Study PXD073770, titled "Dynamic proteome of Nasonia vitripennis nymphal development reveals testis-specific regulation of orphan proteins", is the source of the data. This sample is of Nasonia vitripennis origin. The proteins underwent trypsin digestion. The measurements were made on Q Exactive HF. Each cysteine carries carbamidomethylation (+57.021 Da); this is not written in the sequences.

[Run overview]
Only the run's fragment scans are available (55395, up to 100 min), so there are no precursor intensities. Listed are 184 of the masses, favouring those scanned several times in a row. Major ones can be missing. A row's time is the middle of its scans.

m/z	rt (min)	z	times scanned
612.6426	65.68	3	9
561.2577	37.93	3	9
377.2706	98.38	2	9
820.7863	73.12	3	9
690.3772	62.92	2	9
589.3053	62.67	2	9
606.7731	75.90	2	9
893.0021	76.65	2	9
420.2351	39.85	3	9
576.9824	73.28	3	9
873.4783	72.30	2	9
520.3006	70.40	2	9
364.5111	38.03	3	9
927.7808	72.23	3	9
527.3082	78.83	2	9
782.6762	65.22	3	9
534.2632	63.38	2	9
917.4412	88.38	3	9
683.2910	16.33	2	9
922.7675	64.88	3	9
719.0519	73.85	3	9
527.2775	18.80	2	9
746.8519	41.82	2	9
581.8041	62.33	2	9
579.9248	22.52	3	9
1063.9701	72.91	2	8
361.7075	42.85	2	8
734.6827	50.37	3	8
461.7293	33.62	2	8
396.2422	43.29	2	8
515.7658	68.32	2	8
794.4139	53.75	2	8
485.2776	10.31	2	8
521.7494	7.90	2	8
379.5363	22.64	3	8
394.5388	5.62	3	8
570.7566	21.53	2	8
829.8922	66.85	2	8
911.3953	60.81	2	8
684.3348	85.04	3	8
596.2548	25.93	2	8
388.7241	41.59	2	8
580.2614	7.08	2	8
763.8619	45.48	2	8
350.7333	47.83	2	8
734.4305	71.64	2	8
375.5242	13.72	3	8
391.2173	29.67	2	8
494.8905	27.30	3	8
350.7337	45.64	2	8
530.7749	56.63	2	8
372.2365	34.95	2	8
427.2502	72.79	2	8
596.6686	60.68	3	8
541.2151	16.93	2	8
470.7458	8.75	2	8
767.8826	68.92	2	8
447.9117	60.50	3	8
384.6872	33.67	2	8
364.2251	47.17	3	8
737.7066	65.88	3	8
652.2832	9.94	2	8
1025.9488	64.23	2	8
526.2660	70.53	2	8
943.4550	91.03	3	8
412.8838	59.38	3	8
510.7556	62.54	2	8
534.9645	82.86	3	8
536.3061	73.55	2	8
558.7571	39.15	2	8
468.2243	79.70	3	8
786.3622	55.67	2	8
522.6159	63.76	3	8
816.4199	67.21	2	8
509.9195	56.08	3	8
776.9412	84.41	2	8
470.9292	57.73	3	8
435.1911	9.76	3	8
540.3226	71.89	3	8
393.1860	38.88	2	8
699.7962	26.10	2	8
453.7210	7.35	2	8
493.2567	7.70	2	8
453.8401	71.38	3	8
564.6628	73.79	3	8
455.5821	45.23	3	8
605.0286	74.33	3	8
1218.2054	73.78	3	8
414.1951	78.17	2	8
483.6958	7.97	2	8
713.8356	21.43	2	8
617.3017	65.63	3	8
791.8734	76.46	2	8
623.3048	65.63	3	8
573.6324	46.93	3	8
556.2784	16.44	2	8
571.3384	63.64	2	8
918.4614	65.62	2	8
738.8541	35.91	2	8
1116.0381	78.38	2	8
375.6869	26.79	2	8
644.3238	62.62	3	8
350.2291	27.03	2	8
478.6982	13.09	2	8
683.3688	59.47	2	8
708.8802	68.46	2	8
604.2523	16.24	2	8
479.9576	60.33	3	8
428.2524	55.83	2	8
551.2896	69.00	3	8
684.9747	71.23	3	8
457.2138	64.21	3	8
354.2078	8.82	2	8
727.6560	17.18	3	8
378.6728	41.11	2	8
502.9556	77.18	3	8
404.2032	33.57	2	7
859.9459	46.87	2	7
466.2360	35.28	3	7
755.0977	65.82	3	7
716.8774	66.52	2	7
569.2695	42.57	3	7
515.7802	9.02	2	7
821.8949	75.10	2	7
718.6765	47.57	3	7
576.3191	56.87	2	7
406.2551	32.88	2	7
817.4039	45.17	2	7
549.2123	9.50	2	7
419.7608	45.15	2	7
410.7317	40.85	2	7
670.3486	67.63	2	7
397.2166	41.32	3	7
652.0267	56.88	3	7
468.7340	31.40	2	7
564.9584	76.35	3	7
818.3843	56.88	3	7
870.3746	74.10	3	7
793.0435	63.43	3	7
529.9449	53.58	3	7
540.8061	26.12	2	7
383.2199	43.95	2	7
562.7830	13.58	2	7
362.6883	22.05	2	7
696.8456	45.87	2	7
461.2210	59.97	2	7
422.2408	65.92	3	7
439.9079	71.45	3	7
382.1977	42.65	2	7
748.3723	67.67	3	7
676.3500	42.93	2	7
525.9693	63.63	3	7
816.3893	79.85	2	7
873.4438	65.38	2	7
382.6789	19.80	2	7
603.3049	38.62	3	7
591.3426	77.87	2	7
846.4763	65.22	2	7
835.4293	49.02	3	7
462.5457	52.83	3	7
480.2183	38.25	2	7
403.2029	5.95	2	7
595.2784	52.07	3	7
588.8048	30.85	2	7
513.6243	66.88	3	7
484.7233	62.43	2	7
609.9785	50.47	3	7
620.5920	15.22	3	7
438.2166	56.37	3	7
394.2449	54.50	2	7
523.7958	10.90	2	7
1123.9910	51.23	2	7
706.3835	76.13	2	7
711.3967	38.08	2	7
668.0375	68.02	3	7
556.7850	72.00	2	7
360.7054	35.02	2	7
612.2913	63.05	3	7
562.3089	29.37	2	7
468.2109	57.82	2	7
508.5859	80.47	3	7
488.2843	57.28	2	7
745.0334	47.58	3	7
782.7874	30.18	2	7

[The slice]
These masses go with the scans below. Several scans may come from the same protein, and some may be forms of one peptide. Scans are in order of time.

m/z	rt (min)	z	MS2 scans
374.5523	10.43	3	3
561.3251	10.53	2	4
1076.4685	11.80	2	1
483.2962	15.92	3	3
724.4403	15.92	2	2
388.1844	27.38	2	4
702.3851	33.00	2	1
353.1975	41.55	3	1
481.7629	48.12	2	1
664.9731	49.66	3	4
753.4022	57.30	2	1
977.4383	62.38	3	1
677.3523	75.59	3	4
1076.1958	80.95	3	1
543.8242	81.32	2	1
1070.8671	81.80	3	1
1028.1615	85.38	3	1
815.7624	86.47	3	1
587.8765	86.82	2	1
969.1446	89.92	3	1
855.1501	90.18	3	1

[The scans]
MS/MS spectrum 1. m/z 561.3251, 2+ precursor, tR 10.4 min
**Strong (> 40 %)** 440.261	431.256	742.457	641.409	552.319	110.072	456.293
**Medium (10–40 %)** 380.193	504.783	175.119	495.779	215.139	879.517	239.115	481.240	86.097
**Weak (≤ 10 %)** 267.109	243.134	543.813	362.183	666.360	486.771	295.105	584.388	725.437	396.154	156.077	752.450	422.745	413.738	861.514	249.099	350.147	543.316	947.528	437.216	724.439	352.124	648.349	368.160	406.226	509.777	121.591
Candidate sequences: {"IEHTGKPAIR": 0.99}
Protein: SHSP domain-containing protein (100118094, A0A7M7TCA2)
Peak assignments: imm. L/I at 86.097 | imm. H at 110.072 | y1 at 175.119 | a2 at 215.139 | internal-HT at 239.115 | b2 at 243.134 | internal-EH-18 at 249.099 | internal-EH at 267.109 | internal-EHT-18 at 350.147 | b3-18 at 362.183 | internal-EHT at 368.160 | b3 at 380.193 | y8-18^2 at 431.256 | y8^2 at 440.261 | y4 at 456.293 | b4 at 481.240 | y9-18^2 at 495.779 | y9^2 at 504.783 | precursor-18^2 at 552.319 | y5 at 584.388 | y6 at 641.409 | b6-18 at 648.349 | b6 at 666.360 | y7-17 at 725.437 | y7 at 742.457 | y8 at 879.517 | b9 at 947.528

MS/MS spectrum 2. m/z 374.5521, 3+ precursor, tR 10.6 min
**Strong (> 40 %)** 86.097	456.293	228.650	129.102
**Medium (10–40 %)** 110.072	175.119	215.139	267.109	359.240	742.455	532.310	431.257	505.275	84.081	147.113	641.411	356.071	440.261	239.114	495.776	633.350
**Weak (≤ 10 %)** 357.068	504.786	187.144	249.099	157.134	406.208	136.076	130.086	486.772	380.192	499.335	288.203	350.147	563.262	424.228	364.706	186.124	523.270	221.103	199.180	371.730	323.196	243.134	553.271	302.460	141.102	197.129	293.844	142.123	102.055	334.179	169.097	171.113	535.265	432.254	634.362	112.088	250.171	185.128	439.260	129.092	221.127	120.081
The same neutral mass as scan 1, in a different charge state and at about the same time. Recurring here: scan 1's b2, b3, y1, y4, y6, y7, y8^2 and y9^2.
Candidate sequences: {"IEHTGKPAIR": 0.99}
Protein: SHSP domain-containing protein (100118094, A0A7M7TCA2)
Peak assignments: imm. K-17 at 84.081 | imm. L/I at 86.097 | imm. E at 102.055 | imm. H at 110.072 | imm. R-17 at 112.088 | internal-PA-28 at 141.102 | internal-AI-28 at 157.134 | internal-PA at 169.097 | y1 at 175.119 | internal-AI at 185.128 | internal-GK at 186.124 | a2 at 215.139 | internal-HT-18 at 221.103 | y4^2 at 228.650 | internal-HT at 239.114 | b2 at 243.134 | internal-EH-18 at 249.099 | internal-EH at 267.109 | y2 at 288.203 | y8^3 at 293.844 | y3 at 359.240 | y7^2 at 371.730 | b3 at 380.192 | internal-HTGK at 424.228 | y8-18^2 at 431.257 | y8^2 at 440.261 | y4 at 456.293 | y9-18^2 at 495.776 | y9^2 at 504.786 | y6 at 641.411 | y7 at 742.455

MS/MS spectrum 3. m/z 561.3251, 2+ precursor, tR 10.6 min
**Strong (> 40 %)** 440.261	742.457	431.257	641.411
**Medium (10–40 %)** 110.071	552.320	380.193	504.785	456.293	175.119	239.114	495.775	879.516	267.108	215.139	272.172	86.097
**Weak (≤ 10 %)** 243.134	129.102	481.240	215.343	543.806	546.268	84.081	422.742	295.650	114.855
Same precursor as scan 1 and at about the same time. The peaks in common include scan 1's b4, y1, y4, y6, y7, y8, y8^2 and y9^2.
Candidate sequences: {"IEHTGKPAIR": 0.99}
Protein: SHSP domain-containing protein (100118094, A0A7M7TCA2)
Peak assignments: imm. K-17 at 84.081 | imm. L/I at 86.097 | imm. H at 110.071 | y1 at 175.119 | a2 at 215.139 | internal-HT at 239.114 | b2 at 243.134 | internal-EH at 267.108 | b3 at 380.193 | y8-18^2 at 431.257 | y8^2 at 440.261 | y4 at 456.293 | b4 at 481.240 | y9-18^2 at 495.775 | y9^2 at 504.785 | precursor-18^2 at 552.320 | y6 at 641.411 | y7 at 742.457 | y8 at 879.516

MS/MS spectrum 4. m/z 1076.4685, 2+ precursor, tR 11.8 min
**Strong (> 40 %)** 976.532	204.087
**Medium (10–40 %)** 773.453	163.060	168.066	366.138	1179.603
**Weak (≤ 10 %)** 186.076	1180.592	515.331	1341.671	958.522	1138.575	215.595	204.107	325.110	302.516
Candidate sequences: no reliable match

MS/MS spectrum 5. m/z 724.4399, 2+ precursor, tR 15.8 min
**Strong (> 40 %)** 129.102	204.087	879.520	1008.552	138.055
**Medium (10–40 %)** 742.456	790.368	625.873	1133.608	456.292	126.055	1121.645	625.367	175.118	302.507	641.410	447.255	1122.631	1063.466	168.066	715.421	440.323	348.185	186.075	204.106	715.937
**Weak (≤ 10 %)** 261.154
Compared with scan 1, the neutral mass is about 326.23 Da heavier. Recurring here: scan 1's y1, y4, y6, y7 and y8.
Candidate sequences: {"VVKIEHTGKPAIR": 0.99}
Protein: SHSP domain-containing protein (100118094, A0A7M7TCA2)
Peak assignments: y1 at 175.118 | b4 at 440.323 | y4 at 456.292 | y11^2 at 625.367 | y6 at 641.410 | precursor-17^2 at 715.937 | y7 at 742.456 | y8 at 879.520 | y9 at 1008.552 | y10 at 1121.645

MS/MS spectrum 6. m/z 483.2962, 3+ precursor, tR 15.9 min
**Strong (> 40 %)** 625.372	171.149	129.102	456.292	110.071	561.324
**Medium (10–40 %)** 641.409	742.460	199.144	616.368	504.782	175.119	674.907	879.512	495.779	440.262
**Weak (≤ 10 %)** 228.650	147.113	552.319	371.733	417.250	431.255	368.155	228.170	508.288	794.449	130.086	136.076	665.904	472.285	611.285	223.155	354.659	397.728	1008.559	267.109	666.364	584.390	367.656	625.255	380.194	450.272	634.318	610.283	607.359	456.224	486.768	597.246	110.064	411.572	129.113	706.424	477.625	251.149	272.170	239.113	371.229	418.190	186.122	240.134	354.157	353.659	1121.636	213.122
The same neutral mass as scan 5, at another charge and at about the same time. The peaks in common include that scan's y1, y4, y6, y7, y8, y9, y10 and y11^2.
Candidate sequences: {"VVKIEHTGKPAIR": 0.99}
Protein: SHSP domain-containing protein (100118094, A0A7M7TCA2)
Peak assignments: imm. H at 110.071 | imm. R at 129.113 | a2 at 171.149 | y1 at 175.119 | internal-GK at 186.122 | b2 at 199.144 | internal-VK at 228.170 | y4^2 at 228.650 | internal-HT at 239.113 | internal-EH at 267.109 | internal-EHT at 368.155 | internal-KIE at 371.229 | y7^2 at 371.733 | internal-IEH at 380.194 | y11^3 at 417.250 | y8-18^2 at 431.255 | y8^2 at 440.262 | y12^3 at 450.272 | y4 at 456.292 | precursor-17^3 at 477.625 | y9-18^2 at 495.779 | y9^2 at 504.782 | internal-KIEH at 508.288 | y10-18^2 at 552.319 | y10^2 at 561.324 | y5 at 584.390 | y11-18^2 at 616.368 | y11^2 at 625.372 | y6 at 641.409 | y12-18^2 at 665.904 | y12^2 at 674.907 | b6 at 706.424 | y7 at 742.460 | y8 at 879.512 | y9 at 1008.559 | y10 at 1121.636

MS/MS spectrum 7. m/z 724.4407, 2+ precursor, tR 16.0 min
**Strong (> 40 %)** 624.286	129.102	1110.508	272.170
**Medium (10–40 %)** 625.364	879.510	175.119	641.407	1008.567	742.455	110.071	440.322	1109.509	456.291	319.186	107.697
The same neutral mass as scan 6, at another charge and at about the same time. The peaks in common include that scan's y1, y4, y6, y7, y8, y9 and y11^2.
Candidate sequences: {"VVKIEHTGKPAIR": 0.99}
Protein: SHSP domain-containing protein (100118094, A0A7M7TCA2)
Peak assignments: imm. H at 110.071 | y1 at 175.119 | b4 at 440.322 | y4 at 456.291 | y11^2 at 625.364 | y6 at 641.407 | y7 at 742.455 | y8 at 879.510 | y9 at 1008.567

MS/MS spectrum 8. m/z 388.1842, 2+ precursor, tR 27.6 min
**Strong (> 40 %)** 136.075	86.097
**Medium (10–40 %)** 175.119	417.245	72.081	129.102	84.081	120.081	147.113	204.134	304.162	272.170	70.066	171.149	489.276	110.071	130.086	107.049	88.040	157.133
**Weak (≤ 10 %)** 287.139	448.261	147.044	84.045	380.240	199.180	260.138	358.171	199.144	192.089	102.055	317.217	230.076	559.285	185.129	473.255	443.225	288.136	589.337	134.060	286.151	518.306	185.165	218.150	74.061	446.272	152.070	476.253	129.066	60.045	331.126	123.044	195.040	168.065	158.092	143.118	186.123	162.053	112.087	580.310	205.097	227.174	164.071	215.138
Candidate sequences: no reliable match

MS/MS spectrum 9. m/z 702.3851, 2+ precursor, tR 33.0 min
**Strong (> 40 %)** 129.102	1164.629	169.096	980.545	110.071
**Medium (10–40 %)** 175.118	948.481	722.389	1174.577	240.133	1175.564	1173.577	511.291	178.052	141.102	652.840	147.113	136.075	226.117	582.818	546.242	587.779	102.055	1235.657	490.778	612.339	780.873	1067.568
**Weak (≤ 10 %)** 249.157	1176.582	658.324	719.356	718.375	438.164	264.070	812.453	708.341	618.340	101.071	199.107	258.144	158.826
Candidate sequences: {"APAPSPATVTPAPAR": 0.99}
Protein: ENTH domain-containing protein (A0A7M7J1J8)
Peak assignments: a2 at 141.102 | b2 at 169.096 | y1 at 175.118 | b3 at 240.133 | y10^2 at 490.778 | y5 at 511.291 | y12^2 at 582.818 | y6 at 612.339 | y13^2 at 618.340 | y8 at 812.453 | y10 at 980.545 | y11 at 1067.568 | y12 at 1164.629 | y13 at 1235.657

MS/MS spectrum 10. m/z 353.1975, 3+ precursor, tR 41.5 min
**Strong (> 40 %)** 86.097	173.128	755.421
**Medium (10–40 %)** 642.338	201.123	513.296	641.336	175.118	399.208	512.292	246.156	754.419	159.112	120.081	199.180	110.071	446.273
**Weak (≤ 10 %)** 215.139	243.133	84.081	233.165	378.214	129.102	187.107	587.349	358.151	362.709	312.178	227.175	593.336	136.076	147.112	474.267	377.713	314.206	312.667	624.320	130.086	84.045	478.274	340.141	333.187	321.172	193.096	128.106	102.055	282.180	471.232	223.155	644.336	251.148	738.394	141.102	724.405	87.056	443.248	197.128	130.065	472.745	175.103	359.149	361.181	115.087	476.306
Candidate sequences: {"LGYHILDAR": 0.99}
Protein: N-acetyltransferase domain-containing protein (100118005, A0A7M7QWP9)
Peak assignments: imm. L/I at 86.097 | imm. H at 110.071 | imm. Y at 136.076 | y1 at 175.118 | y2 at 246.156 | internal-GYH at 358.151 | y3 at 361.181 | y6^2 at 362.709 | b4 at 471.232 | y8^2 at 472.745 | y4 at 474.267 | y5 at 587.349 | y6 at 724.405
Probable second peptide in the scan: VSILEISHR, charge 3, m/z 351.87; its peaks: b2 at 187.107 | y2 at 312.178 | y3 at 399.208 | y4 at 512.292 | y5 at 641.336 | y6 at 754.419

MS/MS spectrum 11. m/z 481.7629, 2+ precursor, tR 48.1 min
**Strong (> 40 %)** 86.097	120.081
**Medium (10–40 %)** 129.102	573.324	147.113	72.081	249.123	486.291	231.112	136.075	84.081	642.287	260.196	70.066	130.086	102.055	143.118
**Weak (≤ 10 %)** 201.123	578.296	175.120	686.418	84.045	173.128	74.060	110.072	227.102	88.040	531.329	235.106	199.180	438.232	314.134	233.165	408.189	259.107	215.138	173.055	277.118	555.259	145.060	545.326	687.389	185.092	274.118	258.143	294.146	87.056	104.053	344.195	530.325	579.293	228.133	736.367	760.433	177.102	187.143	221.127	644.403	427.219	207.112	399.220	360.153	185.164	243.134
Candidate sequences: {"EFISPEIK": 0.99}
Protein: Protein arginine N-methyltransferase (100115766, A0A7M7G5J0)
Peak assignments: imm. P at 70.066 | imm. E-18 at 84.045 | imm. K-17 at 84.081 | imm. L/I at 86.097 | a1 at 102.055 | imm. F at 120.081 | y1-18 at 129.102 | y1-17 at 130.086 | y1 at 147.113 | internal-IS-28 at 173.128 | internal-SP at 185.092 | internal-IS at 201.123 | internal-EI-28 at 215.138 | internal-PE at 227.102 | internal-EI at 243.134 | a2 at 249.123 | b2-18 at 259.107 | y2 at 260.196 | b2 at 277.118 | internal-SPE at 314.134 | internal-ISPE at 427.219 | y4 at 486.291 | y5 at 573.324

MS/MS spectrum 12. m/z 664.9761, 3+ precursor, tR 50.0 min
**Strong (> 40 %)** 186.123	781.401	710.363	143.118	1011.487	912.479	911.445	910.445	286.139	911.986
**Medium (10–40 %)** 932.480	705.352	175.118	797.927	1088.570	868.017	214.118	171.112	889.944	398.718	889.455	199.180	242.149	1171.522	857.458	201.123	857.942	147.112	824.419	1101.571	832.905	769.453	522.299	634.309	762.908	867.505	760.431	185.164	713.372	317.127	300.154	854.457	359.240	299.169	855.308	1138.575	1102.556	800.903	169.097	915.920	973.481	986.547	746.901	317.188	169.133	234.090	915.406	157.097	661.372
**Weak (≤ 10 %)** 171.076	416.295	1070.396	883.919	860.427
Candidate sequences: no reliable match

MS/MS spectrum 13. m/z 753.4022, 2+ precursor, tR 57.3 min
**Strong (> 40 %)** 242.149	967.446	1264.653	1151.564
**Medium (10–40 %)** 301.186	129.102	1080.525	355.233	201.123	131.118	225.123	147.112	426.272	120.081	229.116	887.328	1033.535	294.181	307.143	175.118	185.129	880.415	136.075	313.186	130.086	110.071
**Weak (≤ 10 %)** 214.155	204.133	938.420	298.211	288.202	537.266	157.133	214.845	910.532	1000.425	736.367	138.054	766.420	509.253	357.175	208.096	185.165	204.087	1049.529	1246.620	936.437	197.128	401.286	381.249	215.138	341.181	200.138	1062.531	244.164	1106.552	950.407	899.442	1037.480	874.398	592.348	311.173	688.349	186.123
Candidate sequences: {"LQLALSQSQQDFK": 0.99}
Protein: ENTH domain-containing protein (A0A7M7J1J8)
Peak assignments: imm. F at 120.081 | y1-18 at 129.102 | y1-17 at 130.086 | y1 at 147.112 | internal-LA-28 at 157.133 | internal-LA at 185.129 | internal-LS at 201.123 | a2 at 214.155 | b2-17 at 225.123 | b2 at 242.149 | y2 at 294.181 | internal-LAL at 298.211 | internal-QLA at 313.186 | b3 at 355.233 | b4 at 426.272 | y4 at 537.266 | y12-17^2 at 688.349 | y7 at 880.415 | y8 at 967.446 | y9-18 at 1062.531 | y9 at 1080.525 | y10 at 1151.564 | y11 at 1264.653

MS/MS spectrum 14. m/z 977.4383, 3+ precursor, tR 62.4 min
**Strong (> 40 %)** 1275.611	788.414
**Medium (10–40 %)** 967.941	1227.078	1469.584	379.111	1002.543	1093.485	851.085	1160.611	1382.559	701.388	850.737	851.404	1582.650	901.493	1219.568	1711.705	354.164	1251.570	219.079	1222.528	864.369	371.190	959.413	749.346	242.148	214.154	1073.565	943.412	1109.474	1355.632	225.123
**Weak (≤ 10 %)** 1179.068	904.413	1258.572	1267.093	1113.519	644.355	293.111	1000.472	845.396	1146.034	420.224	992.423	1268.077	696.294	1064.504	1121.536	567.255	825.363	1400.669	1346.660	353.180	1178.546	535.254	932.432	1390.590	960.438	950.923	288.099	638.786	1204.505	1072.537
Candidate sequences: not identified

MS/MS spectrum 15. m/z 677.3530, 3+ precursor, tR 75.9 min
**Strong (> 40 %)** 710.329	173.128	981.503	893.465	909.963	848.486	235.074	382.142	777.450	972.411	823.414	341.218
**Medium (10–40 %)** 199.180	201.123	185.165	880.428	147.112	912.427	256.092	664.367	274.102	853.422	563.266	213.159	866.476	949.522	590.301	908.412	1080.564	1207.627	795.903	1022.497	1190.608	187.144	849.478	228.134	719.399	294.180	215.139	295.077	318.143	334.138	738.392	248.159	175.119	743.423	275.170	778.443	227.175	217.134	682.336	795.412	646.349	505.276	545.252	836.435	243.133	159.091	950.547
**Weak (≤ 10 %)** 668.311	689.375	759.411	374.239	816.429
Candidate sequences: no peptide assigned

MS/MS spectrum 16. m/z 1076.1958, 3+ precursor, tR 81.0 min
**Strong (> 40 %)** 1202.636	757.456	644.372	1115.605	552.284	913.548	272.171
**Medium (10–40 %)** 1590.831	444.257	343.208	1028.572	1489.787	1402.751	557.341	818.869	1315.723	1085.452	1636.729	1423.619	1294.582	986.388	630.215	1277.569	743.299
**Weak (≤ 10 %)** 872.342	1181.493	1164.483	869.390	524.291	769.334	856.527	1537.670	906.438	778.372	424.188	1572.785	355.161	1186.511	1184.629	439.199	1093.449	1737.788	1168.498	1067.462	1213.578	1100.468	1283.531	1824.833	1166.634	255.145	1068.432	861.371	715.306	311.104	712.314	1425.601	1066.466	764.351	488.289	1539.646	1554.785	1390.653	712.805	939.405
Candidate sequences: {"KYM[Oxidation]IPEQCDIENVTSSLSSDGVLSITAPR": 0.99}
Protein: SHSP domain-containing protein (100118094, A0A7M7TCA2)
Peak assignments: y2-17 at 255.145 | y2 at 272.171 | internal-YM[Oxidation] at 311.104 | y3 at 343.208 | internal-PEQ at 355.161 | internal-YM[Oxidation]I at 424.188 | b3 at 439.199 | y4 at 444.257 | b4-64 at 488.289 | a4 at 524.291 | b4 at 552.284 | y5 at 557.341 | internal-PEQCD at 630.215 | y6 at 644.372 | b11^2 at 712.314 | internal-PEQCDI at 743.299 | y7 at 757.456 | b12^2 at 769.334 | b6 at 778.372 | b13^2 at 818.869 | y8 at 856.527 | b14^2 at 869.390 | b7 at 906.438 | y9 at 913.548 | y10 at 1028.572 | b8 at 1066.466 | b8+i at 1067.462 | y11 at 1115.605 | b9 at 1181.493 | y12-18 at 1184.629 | y12 at 1202.636 | b10 at 1294.582 | y13 at 1315.723 | y14 at 1402.751 | b11 at 1423.619 | y15 at 1489.787 | b12 at 1537.670 | y16 at 1590.831 | b13 at 1636.729 | b14 at 1737.788

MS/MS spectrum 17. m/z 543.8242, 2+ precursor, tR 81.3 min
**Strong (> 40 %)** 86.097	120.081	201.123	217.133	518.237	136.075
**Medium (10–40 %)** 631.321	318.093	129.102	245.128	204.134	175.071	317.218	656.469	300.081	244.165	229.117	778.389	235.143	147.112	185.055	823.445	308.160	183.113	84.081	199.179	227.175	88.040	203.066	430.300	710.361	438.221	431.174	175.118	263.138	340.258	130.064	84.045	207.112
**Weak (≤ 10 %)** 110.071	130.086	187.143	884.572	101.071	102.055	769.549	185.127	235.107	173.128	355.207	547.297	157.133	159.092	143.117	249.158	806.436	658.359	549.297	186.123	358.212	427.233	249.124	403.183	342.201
Candidate sequences: {"DSDLIILIGK": 0.99}
Protein: Ropporin-1-like protein (100121242, A0A7M7H6W6)
Peak assignments: imm. K-17 at 84.081 | imm. L/I at 86.097 | a1 at 88.040 | y1-18 at 129.102 | y1-17 at 130.086 | y1 at 147.112 | a2 at 175.071 | b2-18 at 185.055 | y2-18 at 186.123 | b2 at 203.066 | y2 at 204.134 | b3-18 at 300.081 | y3 at 317.218 | b3 at 318.093 | internal-LII at 340.258 | internal-DLI at 342.201 | a4 at 403.183 | y4 at 430.300 | b4 at 431.174 | y6 at 656.469 | y7 at 769.549 | y8 at 884.572

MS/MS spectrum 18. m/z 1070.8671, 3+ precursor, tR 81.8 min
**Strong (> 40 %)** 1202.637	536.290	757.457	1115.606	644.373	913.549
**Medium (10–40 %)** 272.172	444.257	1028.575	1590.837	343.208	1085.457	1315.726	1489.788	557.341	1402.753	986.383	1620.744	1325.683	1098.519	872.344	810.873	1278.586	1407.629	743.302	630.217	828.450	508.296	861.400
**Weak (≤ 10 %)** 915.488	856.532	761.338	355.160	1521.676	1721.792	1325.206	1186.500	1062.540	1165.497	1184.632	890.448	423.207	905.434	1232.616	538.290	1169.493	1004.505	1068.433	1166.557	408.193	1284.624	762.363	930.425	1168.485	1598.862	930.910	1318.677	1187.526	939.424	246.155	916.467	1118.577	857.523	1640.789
Compared with scan 16, the neutral mass is about 15.99 Da lighter. Shared peaks include scan 16's y9, y10, y11, y12, y13, y14, y15 and y16. Shifted by that mass: that scan's b3 to 423.207, b4 to 536.290, b7 to 890.448, b9 to 1165.497, b10 to 1278.586.
Candidate sequences: {"KYMIPEQCDIENVTSSLSSDGVLSITAPR": 0.90}
Protein: SHSP domain-containing protein (100118094, A0A7M7TCA2)
Peak assignments: y2 at 272.172 | y3 at 343.208 | internal-PEQ at 355.160 | internal-YMI at 408.193 | b3 at 423.207 | y4 at 444.257 | a4 at 508.296 | b4 at 536.290 | y5 at 557.341 | internal-PEQCD at 630.217 | y6 at 644.373 | internal-PEQCDI at 743.302 | y7 at 757.457 | b12^2 at 761.338 | b13^2 at 810.873 | y8 at 856.532 | b14^2 at 861.400 | b7 at 890.448 | y9 at 913.549 | b16-18^2 at 939.424 | y10 at 1028.575 | y11 at 1115.606 | b9 at 1165.497 | y12-18 at 1184.632 | y12 at 1202.637 | b10 at 1278.586 | y13 at 1315.726 | y14 at 1402.753 | b11 at 1407.629 | y15 at 1489.788 | b12 at 1521.676 | y16 at 1590.837 | b13 at 1620.744 | b14 at 1721.792

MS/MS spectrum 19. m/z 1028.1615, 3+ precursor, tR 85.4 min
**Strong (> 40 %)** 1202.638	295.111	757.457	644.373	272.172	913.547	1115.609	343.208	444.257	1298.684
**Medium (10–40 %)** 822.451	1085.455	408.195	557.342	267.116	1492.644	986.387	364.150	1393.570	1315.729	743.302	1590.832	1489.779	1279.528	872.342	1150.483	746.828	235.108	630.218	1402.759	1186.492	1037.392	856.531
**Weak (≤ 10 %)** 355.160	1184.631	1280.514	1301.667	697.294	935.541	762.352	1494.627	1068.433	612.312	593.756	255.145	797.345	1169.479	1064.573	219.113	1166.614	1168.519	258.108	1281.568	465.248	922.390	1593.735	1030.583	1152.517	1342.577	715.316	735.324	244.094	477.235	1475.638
Relative to scan 18, the neutral mass is about 128.12 Da lighter. Shared peaks include that scan's y8, y9, y11, y12, y13, y14, y15 and y16. Shifted by that mass: scan 18's b10 to 1150.483 (b9 here), b11 to 1279.528 (b10 here), b12 to 1393.570 (b11 here), b13 to 1492.644 (b12 here).
Candidate sequences: {"YMIPEQCDIENVTSSLSSDGVLSITAPR": 0.99}
Protein: SHSP domain-containing protein (100118094, A0A7M7TCA2)
Peak assignments: internal-EN at 244.094 | y2-17 at 255.145 | internal-EQ at 258.108 | a2 at 267.116 | y2 at 272.172 | b2 at 295.111 | y3 at 343.208 | internal-PEQ at 355.160 | b3 at 408.195 | y4 at 444.257 | y5 at 557.342 | internal-PEQCD at 630.218 | y6 at 644.373 | internal-PEQCDI at 743.302 | y7 at 757.457 | b6 at 762.352 | y8 at 856.531 | y9 at 913.547 | b7 at 922.390 | y11 at 1115.609 | b9 at 1150.483 | y12-18 at 1184.631 | y12 at 1202.638 | b10 at 1279.528 | y13-17 at 1298.684 | y13 at 1315.729 | b11 at 1393.570 | y14 at 1402.759 | b12-17 at 1475.638 | y15 at 1489.779 | b12 at 1492.644 | y16 at 1590.832

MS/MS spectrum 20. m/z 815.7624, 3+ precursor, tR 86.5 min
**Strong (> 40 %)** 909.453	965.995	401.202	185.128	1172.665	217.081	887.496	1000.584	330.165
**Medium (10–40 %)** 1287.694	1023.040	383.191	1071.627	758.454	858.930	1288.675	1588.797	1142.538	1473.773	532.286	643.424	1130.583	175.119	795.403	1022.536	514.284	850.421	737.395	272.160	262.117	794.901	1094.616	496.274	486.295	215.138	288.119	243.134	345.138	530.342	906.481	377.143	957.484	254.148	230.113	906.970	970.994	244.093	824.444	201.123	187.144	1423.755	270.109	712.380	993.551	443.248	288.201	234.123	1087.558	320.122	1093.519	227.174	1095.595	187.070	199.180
Candidate sequences: no confident match

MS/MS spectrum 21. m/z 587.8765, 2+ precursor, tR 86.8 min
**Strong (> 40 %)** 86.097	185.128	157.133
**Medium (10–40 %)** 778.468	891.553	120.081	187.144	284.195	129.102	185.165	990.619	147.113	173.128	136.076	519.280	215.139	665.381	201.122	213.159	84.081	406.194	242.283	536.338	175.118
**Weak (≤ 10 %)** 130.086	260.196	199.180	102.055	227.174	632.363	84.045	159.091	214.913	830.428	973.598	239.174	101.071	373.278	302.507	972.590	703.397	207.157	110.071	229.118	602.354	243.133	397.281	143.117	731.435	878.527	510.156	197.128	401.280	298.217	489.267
Candidate sequences: {"ALVLLEYLIK": 0.99}
Protein: ENTH domain-containing protein (A0A7M7J1J8)
Peak assignments: imm. E-18 at 84.045 | imm. K-17 at 84.081 | imm. L/I at 86.097 | imm. E at 102.055 | y1-18 at 129.102 | y1-17 at 130.086 | imm. Y at 136.076 | y1 at 147.113 | a2 at 157.133 | b2 at 185.128 | internal-LV-28 at 185.165 | internal-LL-28 at 199.180 | internal-LV at 213.159 | internal-LE-28 at 215.139 | internal-LL at 227.174 | internal-LE at 243.133 | y2 at 260.196 | b3 at 284.195 | y3 at 373.278 | b4 at 397.281 | internal-LEY at 406.194 | internal-LLEY at 519.280 | y4 at 536.338 | y5 at 665.381 | y6 at 778.468 | y7 at 891.553 | y8-17 at 973.598 | y8 at 990.619

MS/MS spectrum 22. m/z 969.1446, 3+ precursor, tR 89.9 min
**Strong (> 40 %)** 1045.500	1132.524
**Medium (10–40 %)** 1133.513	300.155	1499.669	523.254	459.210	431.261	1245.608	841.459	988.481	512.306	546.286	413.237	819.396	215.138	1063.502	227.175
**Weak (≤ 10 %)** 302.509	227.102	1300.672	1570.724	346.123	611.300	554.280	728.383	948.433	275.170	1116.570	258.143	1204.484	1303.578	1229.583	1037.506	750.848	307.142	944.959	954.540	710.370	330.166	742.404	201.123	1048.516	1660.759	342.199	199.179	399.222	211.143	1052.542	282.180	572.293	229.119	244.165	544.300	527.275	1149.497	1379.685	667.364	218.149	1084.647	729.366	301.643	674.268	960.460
Candidate sequences: {"ADILVSELLGSFGDNELSPECLDGVQK": 0.99}
Protein: Protein arginine N-methyltransferase (100115766, A0A7M7G5J0)
Peak assignments: internal-IL-28 at 199.179 | internal-LS at 201.123 | internal-PE at 227.102 | internal-IL at 227.175 | internal-DI at 229.119 | y2-17 at 258.143 | y2 at 275.170 | b3 at 300.155 | internal-SEL at 330.166 | internal-DIL at 342.199 | b4 at 413.237 | y4 at 431.261 | b5 at 512.306 | y9^2 at 523.254 | y5 at 546.286 | b7-18 at 710.370 | b7 at 728.383 | y7 at 819.396 | b8 at 841.459 | y8 at 948.433 | b9 at 954.540 | y9 at 1045.500 | y10 at 1132.524 | y11 at 1245.608 | y15 at 1660.759

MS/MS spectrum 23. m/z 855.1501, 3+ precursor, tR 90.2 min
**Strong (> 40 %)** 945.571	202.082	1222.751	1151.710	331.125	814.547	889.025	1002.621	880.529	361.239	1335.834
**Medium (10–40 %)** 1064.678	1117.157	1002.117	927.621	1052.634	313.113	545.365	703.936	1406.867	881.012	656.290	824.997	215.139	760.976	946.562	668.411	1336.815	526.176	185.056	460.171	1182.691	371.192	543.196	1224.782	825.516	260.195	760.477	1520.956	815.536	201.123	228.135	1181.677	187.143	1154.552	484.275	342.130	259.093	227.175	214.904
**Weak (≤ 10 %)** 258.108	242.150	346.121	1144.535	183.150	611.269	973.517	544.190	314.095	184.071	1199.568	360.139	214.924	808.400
Candidate sequences: {"NSEETLLQELALASHLGLVAITIK": 0.99}
Protein: Protein arginine N-methyltransferase (100115766, A0A7M7G5J0)
Peak assignments: b2-18 at 184.071 | b2-17 at 185.056 | internal-TL-28 at 187.143 | b2 at 202.082 | internal-TL at 215.139 | internal-LL at 227.175 | internal-LQ at 242.150 | internal-QE at 258.108 | internal-EE at 259.093 | y2 at 260.195 | b3-18 at 313.113 | b3-17 at 314.095 | b3 at 331.125 | internal-EET-18 at 342.130 | internal-SEE at 346.121 | internal-EET at 360.139 | y3 at 361.239 | internal-LQE at 371.192 | b4 at 460.171 | internal-LLQE at 484.275 | b5-18 at 543.196 | b5-17 at 544.190 | y5 at 545.365 | b6-18 at 656.290 | y13^2 at 668.411 | y14^2 at 703.936 | y15^2 at 760.477 | y15^2+i at 760.976 | y8 at 814.547 | y16^2 at 824.997 | y17-17^2 at 880.529 | y17^2 at 889.025 | y9 at 927.621 | y18^2 at 945.571 | y19^2 at 1002.117 | y19^2+i at 1002.621 | y20^2 at 1052.634 | y10 at 1064.678 | y21^2 at 1117.157 | y11 at 1151.710 | y22^2 at 1181.677 | y12 at 1222.751 | y13 at 1335.834 | y14 at 1406.867

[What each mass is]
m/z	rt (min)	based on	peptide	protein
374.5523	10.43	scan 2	IEHTGKPAIR	SHSP domain-containing protein (A0A7M7TCA2)
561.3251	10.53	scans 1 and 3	IEHTGKPAIR	SHSP domain-containing protein (A0A7M7TCA2)
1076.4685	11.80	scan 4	unlabelled	-
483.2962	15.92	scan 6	VVKIEHTGKPAIR	SHSP domain-containing protein (A0A7M7TCA2)
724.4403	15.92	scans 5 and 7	VVKIEHTGKPAIR	SHSP domain-containing protein (A0A7M7TCA2)
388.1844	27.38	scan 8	unlabelled	-
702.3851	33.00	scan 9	APAPSPATVTPAPAR	ENTH domain-containing protein (A0A7M7J1J8)
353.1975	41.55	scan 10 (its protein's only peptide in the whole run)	LGYHILDAR	N-acetyltransferase domain-containing protein (A0A7M7QWP9) (rests on one peptide)
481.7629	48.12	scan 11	EFISPEIK	Protein arginine N-methyltransferase (A0A7M7G5J0)
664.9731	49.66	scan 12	unlabelled	-
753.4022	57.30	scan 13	LQLALSQSQQDFK	ENTH domain-containing protein (A0A7M7J1J8)
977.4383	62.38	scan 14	unlabelled	-
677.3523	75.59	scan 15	unlabelled	-
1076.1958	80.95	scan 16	KYM[Oxidation]IPEQCDIENVTSSLSSDGVLSITAPR	SHSP domain-containing protein (A0A7M7TCA2)
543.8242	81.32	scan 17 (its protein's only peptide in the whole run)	DSDLIILIGK	Ropporin-1-like protein (A0A7M7H6W6) (rests on one peptide)
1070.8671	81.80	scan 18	KYMIPEQCDIENVTSSLSSDGVLSITAPR	SHSP domain-containing protein (A0A7M7TCA2)
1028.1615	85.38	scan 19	YMIPEQCDIENVTSSLSSDGVLSITAPR	SHSP domain-containing protein (A0A7M7TCA2)
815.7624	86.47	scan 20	unlabelled	-
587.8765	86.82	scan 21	ALVLLEYLIK	ENTH domain-containing protein (A0A7M7J1J8)
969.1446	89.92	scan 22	ADILVSELLGSFGDNELSPECLDGVQK	Protein arginine N-methyltransferase (A0A7M7G5J0)
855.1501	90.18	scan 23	NSEETLLQELALASHLGLVAITIK	Protein arginine N-methyltransferase (A0A7M7G5J0)

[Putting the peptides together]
- Scans 1, 2, 3, 5, 6, 7, 16, 18 and 19: 4 peptides of SHSP domain-containing protein (100118094, A0A7M7TCA2). These scans cover residues 131-159 and 170-182 of its 199 residues.
- Scans 9, 13 and 21: 3 peptides of ENTH domain-containing protein (A0A7M7J1J8). These scans cover residues 92-101, 247-259 and 361-375 of its 561 residues.
- Scans 11, 22 and 23: 3 peptides of Protein arginine N-methyltransferase (100115766, A0A7M7G5J0). These scans cover residues 46-53, 94-117 and 420-446 of its 628 residues.